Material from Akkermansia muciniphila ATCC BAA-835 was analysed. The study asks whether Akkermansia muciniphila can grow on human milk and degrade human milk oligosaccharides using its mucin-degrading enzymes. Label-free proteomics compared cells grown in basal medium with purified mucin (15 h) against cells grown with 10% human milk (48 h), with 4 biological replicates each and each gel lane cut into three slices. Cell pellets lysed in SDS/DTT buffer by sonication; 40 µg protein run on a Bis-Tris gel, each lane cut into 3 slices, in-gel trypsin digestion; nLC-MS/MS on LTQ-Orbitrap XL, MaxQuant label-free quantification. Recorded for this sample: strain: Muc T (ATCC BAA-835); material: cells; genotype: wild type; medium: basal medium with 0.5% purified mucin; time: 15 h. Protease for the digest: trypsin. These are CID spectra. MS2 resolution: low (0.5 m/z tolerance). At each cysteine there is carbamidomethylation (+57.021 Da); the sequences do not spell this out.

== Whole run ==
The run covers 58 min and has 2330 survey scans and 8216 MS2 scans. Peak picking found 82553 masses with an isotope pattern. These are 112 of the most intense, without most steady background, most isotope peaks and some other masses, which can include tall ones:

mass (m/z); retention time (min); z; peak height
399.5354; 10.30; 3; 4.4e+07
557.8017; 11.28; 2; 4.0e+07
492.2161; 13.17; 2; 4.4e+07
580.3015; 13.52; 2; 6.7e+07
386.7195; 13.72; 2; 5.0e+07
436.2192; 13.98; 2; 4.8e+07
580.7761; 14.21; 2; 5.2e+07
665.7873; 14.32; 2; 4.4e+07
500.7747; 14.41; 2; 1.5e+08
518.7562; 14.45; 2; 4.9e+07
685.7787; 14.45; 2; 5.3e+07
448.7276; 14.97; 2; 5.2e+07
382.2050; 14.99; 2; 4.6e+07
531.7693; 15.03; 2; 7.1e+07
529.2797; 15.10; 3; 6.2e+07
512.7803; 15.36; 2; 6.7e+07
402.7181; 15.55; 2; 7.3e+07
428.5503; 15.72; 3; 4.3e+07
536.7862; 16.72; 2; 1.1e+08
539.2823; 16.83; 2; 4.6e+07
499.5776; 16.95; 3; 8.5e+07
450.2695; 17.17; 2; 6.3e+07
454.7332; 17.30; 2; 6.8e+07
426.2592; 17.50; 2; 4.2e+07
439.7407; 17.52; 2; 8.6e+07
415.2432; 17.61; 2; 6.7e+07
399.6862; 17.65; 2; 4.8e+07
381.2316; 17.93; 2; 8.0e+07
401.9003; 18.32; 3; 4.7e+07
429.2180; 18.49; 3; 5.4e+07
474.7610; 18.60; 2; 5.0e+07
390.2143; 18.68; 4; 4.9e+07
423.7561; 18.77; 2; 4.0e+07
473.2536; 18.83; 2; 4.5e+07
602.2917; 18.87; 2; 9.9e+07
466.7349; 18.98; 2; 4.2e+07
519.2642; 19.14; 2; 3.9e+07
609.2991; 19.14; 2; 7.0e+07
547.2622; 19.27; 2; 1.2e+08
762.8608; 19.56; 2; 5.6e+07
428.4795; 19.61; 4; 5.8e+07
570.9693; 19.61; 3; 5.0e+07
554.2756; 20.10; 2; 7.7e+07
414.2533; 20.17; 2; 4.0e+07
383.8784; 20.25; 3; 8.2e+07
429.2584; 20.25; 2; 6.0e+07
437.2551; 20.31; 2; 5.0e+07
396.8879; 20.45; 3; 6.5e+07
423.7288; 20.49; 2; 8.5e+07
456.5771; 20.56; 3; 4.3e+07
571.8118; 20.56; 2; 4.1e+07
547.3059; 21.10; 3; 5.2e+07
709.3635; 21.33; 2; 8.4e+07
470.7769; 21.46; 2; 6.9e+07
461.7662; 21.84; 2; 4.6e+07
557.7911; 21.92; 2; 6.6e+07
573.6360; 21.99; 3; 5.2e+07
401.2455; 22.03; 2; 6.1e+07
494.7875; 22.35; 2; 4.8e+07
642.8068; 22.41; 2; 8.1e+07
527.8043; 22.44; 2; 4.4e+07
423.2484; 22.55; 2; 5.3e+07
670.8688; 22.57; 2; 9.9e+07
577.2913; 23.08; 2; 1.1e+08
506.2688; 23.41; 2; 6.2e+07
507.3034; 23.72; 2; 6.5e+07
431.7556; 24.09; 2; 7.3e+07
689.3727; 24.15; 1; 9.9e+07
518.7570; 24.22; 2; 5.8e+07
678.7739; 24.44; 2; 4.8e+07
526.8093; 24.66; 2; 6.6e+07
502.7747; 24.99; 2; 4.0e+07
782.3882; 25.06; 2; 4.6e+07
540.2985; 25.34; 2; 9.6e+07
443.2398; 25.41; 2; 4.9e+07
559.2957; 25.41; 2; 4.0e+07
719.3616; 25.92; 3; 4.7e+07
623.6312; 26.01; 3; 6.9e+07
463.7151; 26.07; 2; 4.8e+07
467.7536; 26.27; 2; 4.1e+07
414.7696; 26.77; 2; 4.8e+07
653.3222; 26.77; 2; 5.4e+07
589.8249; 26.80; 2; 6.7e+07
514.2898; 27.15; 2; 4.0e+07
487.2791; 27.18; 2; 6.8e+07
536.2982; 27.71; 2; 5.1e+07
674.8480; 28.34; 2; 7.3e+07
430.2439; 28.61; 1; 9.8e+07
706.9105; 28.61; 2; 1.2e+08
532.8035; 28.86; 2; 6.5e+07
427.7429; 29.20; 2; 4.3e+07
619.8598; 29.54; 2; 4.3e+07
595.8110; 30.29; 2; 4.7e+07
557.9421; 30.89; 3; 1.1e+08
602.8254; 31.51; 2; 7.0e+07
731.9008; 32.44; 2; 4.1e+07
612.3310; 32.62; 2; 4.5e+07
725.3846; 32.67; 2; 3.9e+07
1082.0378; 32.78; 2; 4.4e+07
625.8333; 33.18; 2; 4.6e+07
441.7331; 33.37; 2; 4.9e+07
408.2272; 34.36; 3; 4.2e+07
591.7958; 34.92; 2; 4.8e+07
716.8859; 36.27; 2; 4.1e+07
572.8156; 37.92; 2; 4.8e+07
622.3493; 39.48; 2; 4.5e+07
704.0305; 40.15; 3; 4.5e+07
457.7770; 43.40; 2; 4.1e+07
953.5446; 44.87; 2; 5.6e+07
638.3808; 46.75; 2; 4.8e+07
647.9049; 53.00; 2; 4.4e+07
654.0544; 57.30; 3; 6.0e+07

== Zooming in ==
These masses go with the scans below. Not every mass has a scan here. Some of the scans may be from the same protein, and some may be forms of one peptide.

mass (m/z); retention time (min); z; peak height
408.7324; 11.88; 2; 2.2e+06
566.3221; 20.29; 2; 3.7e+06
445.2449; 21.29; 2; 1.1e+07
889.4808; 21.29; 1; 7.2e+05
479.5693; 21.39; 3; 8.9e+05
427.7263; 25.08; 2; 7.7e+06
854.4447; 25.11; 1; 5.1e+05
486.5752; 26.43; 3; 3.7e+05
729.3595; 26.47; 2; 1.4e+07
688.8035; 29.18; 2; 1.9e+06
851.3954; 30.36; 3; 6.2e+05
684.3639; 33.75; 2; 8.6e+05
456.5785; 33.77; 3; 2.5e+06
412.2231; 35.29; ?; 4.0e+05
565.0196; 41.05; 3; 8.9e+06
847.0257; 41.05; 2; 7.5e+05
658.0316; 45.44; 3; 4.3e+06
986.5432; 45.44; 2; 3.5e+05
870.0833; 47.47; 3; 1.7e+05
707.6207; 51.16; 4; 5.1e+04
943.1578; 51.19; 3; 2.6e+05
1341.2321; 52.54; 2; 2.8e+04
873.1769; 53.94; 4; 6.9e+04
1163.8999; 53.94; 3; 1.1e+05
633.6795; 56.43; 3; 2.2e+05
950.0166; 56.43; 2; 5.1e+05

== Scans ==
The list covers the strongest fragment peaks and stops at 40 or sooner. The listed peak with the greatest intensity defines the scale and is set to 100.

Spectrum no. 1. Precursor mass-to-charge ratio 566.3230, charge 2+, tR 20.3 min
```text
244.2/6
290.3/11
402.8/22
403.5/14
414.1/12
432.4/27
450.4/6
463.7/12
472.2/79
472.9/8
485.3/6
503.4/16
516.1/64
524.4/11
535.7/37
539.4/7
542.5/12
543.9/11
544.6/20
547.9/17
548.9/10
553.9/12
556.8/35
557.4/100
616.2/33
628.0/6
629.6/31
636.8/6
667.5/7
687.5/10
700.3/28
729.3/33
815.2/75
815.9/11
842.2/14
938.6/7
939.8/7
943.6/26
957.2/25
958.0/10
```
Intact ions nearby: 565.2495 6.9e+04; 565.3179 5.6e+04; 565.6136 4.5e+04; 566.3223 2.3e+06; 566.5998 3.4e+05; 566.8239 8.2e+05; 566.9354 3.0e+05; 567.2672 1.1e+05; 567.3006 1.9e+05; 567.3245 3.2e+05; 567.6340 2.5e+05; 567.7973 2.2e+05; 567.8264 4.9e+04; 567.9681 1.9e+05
Suggested sequence: TSKDALILDR
Confidence: 99%
Source protein: Cell division protein FtsA (CXT95_03045, A0AAX0WL85)
Assigned peaks: 557.4: prec-H2O++ | 472.2: y8++ | 815.2: y7 | 516.1: y4 or y9++ | 616.2: b6 | 729.3: b7 | 629.6: y5 | 700.3: y6 | 943.6: y8 | 957.2: b9 | 842.2: b8 | 414.1: b4-H2O | 958.0: b9 M+1 | 485.3: b5-H2O

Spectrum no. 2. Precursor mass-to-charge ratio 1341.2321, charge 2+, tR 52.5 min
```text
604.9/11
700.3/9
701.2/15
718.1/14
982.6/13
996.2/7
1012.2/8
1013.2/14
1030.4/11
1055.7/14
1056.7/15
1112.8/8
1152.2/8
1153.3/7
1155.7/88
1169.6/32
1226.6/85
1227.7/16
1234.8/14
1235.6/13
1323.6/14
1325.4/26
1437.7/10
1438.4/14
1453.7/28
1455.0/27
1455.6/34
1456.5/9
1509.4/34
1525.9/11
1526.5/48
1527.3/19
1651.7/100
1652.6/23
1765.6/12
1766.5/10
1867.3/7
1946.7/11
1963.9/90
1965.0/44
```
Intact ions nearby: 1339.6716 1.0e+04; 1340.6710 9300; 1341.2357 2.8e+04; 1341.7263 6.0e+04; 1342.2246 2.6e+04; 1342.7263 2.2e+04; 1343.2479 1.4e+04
Suggested sequence: VLMLNFPTNPTGAVAPVETLQEIAR
Confidence: 90%
Source protein: Aminotransferase (Amuc_1771, B2UMN3)
Assigned peaks: 1651.7: y16 | 1963.9: y19 | 1155.7: y10 | 1226.6: y11 | 1526.5: b15 | 1965.0: y19 M+1 | 1455.6: b14 | 1169.6: y22++ | 1453.7: y14 | 1325.4: y12 | 1652.6: y16 M+1 | 1227.7: y11 M+1 | 701.2: b6-NH3 | 718.1: b6 | 1055.7: y20++ | 1234.8: y23++ | 1013.2: b9-NH3 | 982.6: y19++ | 1765.6: y17 | 1030.4: b9 | 1766.5: y17 M+1 | 1437.7: b14-H2O | 1456.5: b14 M+1 | 700.3: b6-H2O | 1012.2: b9-H2O

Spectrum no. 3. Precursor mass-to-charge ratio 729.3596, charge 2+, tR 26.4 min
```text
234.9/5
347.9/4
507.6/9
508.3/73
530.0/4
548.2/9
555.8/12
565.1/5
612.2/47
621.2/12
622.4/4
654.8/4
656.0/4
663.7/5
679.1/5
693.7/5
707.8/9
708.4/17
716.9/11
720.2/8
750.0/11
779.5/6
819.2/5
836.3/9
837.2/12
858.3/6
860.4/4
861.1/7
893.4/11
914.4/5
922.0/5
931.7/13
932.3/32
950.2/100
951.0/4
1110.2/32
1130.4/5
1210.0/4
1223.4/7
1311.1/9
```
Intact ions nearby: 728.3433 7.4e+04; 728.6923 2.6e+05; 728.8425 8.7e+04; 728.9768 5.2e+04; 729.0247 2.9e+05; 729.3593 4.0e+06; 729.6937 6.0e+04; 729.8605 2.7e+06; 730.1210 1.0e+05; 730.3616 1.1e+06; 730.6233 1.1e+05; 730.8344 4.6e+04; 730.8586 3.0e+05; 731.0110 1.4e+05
Suggested sequence: AYLCGGGASLPYTK
Confidence: 99%
Source protein: Cell division protein FtsA (CXT95_03045, A0AAX0WL85)
Assigned peaks: 950.2: y10 or b10 | 508.3: y4 or b4 | 612.2: y12++ | 932.3: b10-H2O | 1110.2: y11 | 708.4: y6 | 555.8: y11++ | 621.2: y5 | 837.2: b9 | 893.4: y9 | 750.0: b8 | 836.3: y8 | 720.2: prec-H2O++ | 1223.4: y12 | 565.1: b5 | 234.9: b2 | 679.1: b7 | 693.7: y13++ | 347.9: b3

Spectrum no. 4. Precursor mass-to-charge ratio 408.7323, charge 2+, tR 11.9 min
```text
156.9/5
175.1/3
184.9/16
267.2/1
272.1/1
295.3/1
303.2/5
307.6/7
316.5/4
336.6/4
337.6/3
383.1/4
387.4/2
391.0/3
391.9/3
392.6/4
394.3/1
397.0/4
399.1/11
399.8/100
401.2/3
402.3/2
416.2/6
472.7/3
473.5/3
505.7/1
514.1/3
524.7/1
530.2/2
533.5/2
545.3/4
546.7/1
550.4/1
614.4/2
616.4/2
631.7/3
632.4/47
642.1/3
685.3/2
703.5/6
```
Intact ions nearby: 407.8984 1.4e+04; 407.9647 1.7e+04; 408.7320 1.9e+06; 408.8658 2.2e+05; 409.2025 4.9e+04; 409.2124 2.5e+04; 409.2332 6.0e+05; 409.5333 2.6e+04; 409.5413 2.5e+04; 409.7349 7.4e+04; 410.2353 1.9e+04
Suggested sequence: LASEIQR
Confidence: 99%
Source protein: Cell division protein FtsA (CXT95_03045, A0AAX0WL85)
Assigned peaks: 399.8: prec-H2O++ | 632.4: y5 | 184.9: b2 | 399.1: y3-NH3 | 416.2: y3 | 703.5: y6 | 303.2: y2 | 545.3: y4 | 383.1: b4-H2O | 401.2: b4 | 175.1: y1 | 514.1: b5

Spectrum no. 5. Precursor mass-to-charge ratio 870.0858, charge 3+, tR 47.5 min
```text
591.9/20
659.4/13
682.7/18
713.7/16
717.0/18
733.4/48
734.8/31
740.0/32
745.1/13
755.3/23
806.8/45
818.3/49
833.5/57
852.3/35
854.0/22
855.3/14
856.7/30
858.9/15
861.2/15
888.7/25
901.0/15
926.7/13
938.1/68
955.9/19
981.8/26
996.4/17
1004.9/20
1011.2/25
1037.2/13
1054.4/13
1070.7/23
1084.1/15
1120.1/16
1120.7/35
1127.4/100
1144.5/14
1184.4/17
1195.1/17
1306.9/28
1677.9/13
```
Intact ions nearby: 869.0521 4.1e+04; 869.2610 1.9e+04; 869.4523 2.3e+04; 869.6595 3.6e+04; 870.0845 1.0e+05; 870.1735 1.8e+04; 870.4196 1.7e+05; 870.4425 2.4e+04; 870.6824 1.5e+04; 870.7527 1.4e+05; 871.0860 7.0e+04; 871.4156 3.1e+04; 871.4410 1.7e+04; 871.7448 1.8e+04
Suggested sequence: LNEIGMDCHLPGGAFYVFPDISR
Confidence: 90%
Source protein: Aminotransferase (Amuc_1771, B2UMN3)
Assigned peaks: 938.1: b17++ | 833.5: y7 | 733.4: b14++ | 806.8: b15++ | 734.8: y6 | 888.7: b16++ | 755.3: b7-H2O | 996.4: y8 | 713.7: y13++

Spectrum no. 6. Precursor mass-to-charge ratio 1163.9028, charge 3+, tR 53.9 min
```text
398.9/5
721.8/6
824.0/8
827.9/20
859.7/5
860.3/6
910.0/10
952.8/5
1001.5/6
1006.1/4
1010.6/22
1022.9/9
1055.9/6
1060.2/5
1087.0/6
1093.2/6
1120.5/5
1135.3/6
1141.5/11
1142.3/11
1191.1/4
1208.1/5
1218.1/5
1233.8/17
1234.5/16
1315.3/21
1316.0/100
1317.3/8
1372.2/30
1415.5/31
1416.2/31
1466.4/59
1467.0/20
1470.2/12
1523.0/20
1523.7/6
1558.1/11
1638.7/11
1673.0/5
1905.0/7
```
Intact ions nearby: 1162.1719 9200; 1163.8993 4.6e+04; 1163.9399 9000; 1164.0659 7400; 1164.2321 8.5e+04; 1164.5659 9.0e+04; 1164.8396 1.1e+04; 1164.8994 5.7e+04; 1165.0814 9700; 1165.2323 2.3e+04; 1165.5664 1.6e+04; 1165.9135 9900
Suggested sequence: VDCALTSLYNAYVDSYPDEKEPVMLIDIGAK
Confidence: 99%
Source protein: Cell division protein FtsA (CXT95_03045, A0AAX0WL85)
Assigned peaks: 1466.4: y26++ | 1415.5: y25++ | 1372.2: y24++ or b24-H2O++ | 1010.6: y18++ | 1315.3: y23++ or b23++ | 827.9: y15++ or b15-H2O++ | 1523.0: y27++ | 1233.8: y22++ | 1558.1: y28++ | 1141.5: y20++ | 1638.7: y29++ | 1905.0: y17 | 721.8: y13++ | 1001.5: y18-H2O++ | 952.8: y17++ | 1120.5: b10-NH3 | 1060.2: y19++

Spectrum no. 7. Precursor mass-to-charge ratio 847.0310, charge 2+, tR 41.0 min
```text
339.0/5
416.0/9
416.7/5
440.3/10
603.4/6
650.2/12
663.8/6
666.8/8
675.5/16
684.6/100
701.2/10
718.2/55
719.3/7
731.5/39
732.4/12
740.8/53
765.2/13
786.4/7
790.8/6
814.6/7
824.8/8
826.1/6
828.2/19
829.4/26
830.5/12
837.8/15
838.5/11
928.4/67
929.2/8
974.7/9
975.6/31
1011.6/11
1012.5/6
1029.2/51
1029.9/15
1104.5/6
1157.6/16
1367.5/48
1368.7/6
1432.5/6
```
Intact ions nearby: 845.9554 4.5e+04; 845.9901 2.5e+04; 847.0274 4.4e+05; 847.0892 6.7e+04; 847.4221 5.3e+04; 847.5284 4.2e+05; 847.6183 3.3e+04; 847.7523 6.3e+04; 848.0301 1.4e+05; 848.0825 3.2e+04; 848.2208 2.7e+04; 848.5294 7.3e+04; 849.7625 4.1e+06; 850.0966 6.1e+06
Suggested sequence: LVLPLKTPIPVNFNK
Confidence: 90%
Source protein: Cell division protein FtsA (CXT95_03045, A0AAX0WL85)
Assigned peaks: 684.6: y12++ | 928.4: y8 | 718.2: y6 | 740.8: y13++ | 1029.2: y9 | 1367.5: y12 | 975.6: b9 | 1157.6: y10 | 675.5: y12-H2O++ | 837.8: prec-H2O++ | 701.2: y6-NH3 | 416.0: y7++ | 929.2: y8 M+1 | 719.3: y6 M+1 | 790.8: y14++ | 1368.7: y12 M+1

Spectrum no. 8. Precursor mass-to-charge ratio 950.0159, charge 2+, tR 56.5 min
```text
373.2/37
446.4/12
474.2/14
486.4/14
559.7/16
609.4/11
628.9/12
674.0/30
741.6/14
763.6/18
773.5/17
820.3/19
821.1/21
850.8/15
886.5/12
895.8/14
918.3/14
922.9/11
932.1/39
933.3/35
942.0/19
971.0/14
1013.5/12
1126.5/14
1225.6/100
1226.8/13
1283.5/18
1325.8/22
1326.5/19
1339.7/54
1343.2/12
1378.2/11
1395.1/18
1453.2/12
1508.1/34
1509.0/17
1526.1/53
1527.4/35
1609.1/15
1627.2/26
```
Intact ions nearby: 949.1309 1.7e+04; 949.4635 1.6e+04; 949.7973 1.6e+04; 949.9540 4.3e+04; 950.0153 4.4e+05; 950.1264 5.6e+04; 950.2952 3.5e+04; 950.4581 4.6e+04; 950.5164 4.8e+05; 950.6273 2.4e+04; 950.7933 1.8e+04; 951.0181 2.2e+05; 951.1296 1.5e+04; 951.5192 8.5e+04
Suggested sequence: DLFALNPELLEASITPR
Confidence: 99%
Source protein: Aminotransferase (Amuc_1771, B2UMN3)
Assigned peaks: 1225.6: y11 | 1339.7: y12 | 373.2: y3 | 674.0: b6 | 1326.5: b12 | 773.5: y7 | 486.4: y4 | 1126.5: b10 | 1226.8: y11 M+1 | 1013.5: b9 | 886.5: y8

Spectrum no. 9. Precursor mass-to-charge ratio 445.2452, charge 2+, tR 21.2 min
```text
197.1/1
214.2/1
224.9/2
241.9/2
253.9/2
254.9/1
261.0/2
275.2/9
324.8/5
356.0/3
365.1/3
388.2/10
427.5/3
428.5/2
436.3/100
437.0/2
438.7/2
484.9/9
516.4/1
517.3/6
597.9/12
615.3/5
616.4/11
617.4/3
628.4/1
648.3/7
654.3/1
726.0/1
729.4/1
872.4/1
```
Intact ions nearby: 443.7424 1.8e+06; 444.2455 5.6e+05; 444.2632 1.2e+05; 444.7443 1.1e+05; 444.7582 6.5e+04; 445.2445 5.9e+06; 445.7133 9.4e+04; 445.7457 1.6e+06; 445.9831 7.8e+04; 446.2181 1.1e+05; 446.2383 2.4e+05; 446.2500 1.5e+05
Suggested sequence: QIMELGAK
Confidence: 98%
Source protein: Cell division protein FtsA (CXT95_03045, A0AAX0WL85)
Assigned peaks: 436.3: prec-H2O++ | 388.2: y4 | 275.2: y3 | 648.3: y6 | 517.3: y5 | 615.3: b5 | 324.8: y6++ | 356.0: b3-NH3 | 654.3: b6-H2O

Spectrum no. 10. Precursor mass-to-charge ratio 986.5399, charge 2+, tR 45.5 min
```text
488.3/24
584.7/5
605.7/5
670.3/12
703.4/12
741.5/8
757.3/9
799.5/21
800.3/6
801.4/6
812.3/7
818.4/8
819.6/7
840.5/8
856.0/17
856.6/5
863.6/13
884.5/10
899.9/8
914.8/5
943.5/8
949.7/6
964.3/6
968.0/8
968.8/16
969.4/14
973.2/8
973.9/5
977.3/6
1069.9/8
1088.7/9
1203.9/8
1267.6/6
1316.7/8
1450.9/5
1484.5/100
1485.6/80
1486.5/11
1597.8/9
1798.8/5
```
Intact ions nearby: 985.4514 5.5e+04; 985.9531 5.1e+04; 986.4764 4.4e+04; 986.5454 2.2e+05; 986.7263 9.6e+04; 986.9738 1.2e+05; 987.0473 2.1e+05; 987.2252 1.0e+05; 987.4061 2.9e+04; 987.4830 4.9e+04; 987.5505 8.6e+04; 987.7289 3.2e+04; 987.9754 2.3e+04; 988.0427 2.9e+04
Suggested sequence: FVKLPALDDTDVEQLIR
Confidence: 99%
Source protein: Cell division protein FtsA (CXT95_03045, A0AAX0WL85)
Assigned peaks: 1484.5: y13 | 1485.6: y13 M+1 | 488.3: b4 | 799.5: y14++ | 863.6: y15++ | 884.5: b8 | 1088.7: y9 | 757.3: y6 | 1597.8: y14 | 899.9: b16++ | 1316.7: y11 | 741.5: a7

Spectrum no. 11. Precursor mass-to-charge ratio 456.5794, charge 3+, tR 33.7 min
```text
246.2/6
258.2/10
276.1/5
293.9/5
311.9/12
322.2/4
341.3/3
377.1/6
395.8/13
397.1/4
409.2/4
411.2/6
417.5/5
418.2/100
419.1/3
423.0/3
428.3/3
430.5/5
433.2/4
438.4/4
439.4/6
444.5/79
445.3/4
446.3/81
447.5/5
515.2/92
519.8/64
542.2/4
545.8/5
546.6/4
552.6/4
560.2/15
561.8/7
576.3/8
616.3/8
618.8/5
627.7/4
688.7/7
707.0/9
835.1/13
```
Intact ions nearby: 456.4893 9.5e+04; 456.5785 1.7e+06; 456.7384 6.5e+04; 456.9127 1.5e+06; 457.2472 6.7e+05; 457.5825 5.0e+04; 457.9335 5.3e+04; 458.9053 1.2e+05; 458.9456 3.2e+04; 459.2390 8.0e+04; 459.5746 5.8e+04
Suggested sequence: ESLFTFKPGDVK
Confidence: 99%
Source protein: Cell division protein FtsA (CXT95_03045, A0AAX0WL85)
Assigned peaks: 418.2: y4 | 515.2: y5 | 446.3: y8++ | 519.8: y9++ | 560.2: b5-H2O | 395.8: y7++ | 258.2: y5++ or y7-H2O+++ | 576.3: y10++ | 561.8: b10++ | 246.2: y2 | 322.2: y6++ | 419.1: y4 M+1

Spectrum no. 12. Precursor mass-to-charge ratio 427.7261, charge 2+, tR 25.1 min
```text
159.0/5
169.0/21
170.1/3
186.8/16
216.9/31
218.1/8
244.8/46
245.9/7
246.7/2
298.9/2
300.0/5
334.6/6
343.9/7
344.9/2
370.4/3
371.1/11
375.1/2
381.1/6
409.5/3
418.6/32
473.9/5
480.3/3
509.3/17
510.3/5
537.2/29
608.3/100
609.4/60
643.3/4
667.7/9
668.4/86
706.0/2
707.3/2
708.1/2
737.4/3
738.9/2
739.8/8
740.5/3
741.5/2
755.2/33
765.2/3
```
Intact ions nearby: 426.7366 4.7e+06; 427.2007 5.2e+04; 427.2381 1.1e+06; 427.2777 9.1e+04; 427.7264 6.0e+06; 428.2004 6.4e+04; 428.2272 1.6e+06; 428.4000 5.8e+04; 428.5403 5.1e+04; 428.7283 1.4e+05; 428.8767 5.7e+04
Suggested sequence: VSMGVFSK
Confidence: 99%
Source protein: Cell division protein FtsA (CXT95_03045, A0AAX0WL85)
Assigned peaks: 668.4: y6 | 755.2: y7 | 418.6: prec-H2O++ | 216.9: y2-NH3 | 537.2: y5 | 169.0: b2-H2O | 186.8: b2 | 334.6: y6++ | 381.1: y3 | 300.0: b3-H2O | 159.0: a2 | 473.9: b5 | 737.4: y7-H2O | 480.3: y4 | 375.1: b4

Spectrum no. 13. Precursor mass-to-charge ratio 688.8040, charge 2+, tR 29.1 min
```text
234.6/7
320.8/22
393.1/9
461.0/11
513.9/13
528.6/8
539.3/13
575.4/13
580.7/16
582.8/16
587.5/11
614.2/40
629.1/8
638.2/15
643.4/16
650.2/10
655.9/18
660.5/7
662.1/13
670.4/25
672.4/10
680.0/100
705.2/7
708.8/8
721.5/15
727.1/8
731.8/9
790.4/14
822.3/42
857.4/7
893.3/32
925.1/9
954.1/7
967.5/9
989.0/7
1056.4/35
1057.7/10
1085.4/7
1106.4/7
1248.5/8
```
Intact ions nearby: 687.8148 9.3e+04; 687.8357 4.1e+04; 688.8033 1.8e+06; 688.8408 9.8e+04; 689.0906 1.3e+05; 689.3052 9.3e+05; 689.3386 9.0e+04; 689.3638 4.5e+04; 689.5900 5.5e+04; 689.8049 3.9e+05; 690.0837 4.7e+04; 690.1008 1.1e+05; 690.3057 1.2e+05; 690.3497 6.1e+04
Suggested sequence: CCYATAFDQIK
Confidence: 99%
Source protein: Aminotransferase (Amuc_1771, B2UMN3)
Assigned peaks: 680.0: prec-H2O++ | 822.3: y7 | 1056.4: y9 | 893.3: y8 | 320.8: b2 | 638.2: b5-H2O | 650.2: y5 | 528.6: y9++ | 727.1: b6

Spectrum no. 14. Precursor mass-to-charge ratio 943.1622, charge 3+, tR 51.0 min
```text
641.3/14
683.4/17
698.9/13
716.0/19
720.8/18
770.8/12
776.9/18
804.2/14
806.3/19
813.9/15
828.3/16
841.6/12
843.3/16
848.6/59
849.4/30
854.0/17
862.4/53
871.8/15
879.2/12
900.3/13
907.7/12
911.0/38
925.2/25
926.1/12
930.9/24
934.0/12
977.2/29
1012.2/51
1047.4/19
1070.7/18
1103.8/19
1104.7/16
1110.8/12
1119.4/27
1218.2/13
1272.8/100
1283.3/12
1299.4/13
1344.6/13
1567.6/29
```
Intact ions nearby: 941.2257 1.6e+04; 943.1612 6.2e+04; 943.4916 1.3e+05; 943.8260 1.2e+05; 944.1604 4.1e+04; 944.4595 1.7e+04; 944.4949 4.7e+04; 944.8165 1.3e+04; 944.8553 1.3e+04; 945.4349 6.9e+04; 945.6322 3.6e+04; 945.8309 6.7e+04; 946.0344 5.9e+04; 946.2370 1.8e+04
Suggested sequence: LGIPISFFNPMHNVGVGSGVDVNTISR
Confidence: 90%
Source protein: Cell division protein FtsA (CXT95_03045, A0AAX0WL85)
Assigned peaks: 1272.8: y24++ | 848.6: y24+++ | 862.4: b16++ | 1012.2: b20++ | 911.0: y18-H2O++ | 1567.6: b14 | 977.2: y19++ | 1119.4: b22++ | 1047.4: y10 | 806.3: y16++ | 871.8: y17++ | 804.2: y7 | 1218.2: b24-H2O++

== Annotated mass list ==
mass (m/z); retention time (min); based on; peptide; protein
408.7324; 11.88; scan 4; LASEIQR; Cell division protein FtsA (A0AAX0WL85)
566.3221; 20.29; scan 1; TSKDALILDR; Cell division protein FtsA (A0AAX0WL85)
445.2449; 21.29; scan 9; QIMELGAK; Cell division protein FtsA (A0AAX0WL85)
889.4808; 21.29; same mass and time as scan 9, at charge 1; QIMELGAK; Cell division protein FtsA (A0AAX0WL85)
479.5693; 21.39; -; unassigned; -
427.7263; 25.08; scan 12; VSMGVFSK; Cell division protein FtsA (A0AAX0WL85)
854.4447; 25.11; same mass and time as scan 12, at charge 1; VSMGVFSK; Cell division protein FtsA (A0AAX0WL85)
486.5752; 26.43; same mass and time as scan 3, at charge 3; AYLCGGGASLPYTK; Cell division protein FtsA (A0AAX0WL85)
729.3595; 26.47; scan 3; AYLCGGGASLPYTK; Cell division protein FtsA (A0AAX0WL85)
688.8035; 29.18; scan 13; CCYATAFDQIK; Aminotransferase (B2UMN3)
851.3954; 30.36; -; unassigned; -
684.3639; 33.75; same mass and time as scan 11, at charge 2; ESLFTFKPGDVK; Cell division protein FtsA (A0AAX0WL85)
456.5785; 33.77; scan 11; ESLFTFKPGDVK; Cell division protein FtsA (A0AAX0WL85)
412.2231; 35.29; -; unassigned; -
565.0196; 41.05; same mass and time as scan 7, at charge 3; LVLPLKTPIPVNFNK; Cell division protein FtsA (A0AAX0WL85)
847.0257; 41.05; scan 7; LVLPLKTPIPVNFNK; Cell division protein FtsA (A0AAX0WL85)
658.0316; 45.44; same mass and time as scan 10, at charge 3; FVKLPALDDTDVEQLIR; Cell division protein FtsA (A0AAX0WL85)
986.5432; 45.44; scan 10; FVKLPALDDTDVEQLIR; Cell division protein FtsA (A0AAX0WL85)
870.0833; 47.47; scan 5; LNEIGMDCHLPGGAFYVFPDISR; Aminotransferase (B2UMN3)
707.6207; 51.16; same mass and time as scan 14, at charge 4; LGIPISFFNPMHNVGVGSGVDVNTISR; Cell division protein FtsA (A0AAX0WL85)
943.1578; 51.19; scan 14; LGIPISFFNPMHNVGVGSGVDVNTISR; Cell division protein FtsA (A0AAX0WL85)
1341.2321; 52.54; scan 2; VLMLNFPTNPTGAVAPVETLQEIAR; Aminotransferase (B2UMN3)
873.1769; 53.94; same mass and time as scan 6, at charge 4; VDCALTSLYNAYVDSYPDEKEPVMLIDIGAK; Cell division protein FtsA (A0AAX0WL85)
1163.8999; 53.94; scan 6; VDCALTSLYNAYVDSYPDEKEPVMLIDIGAK; Cell division protein FtsA (A0AAX0WL85)
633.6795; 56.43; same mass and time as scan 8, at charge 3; DLFALNPELLEASITPR; Aminotransferase (B2UMN3)
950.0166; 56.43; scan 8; DLFALNPELLEASITPR; Aminotransferase (B2UMN3)

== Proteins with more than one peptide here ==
- Scans 1, 3, 4, 6, 7, 9, 10, 11, 12 and 14: 10 peptides of Cell division protein FtsA (CXT95_03045, A0AAX0WL85). These scans cover residues 17-34, 85-101, 158-188, 265-271, 288-301, 308-334, 559-570, 575-582 and 598-612 of its 612 residues.
- Scans 2, 5, 8 and 13: 4 peptides of Aminotransferase (Amuc_1771, B2UMN3). These scans cover residues 150-166, 169-193, 309-331 and 367-377 of its 391 residues.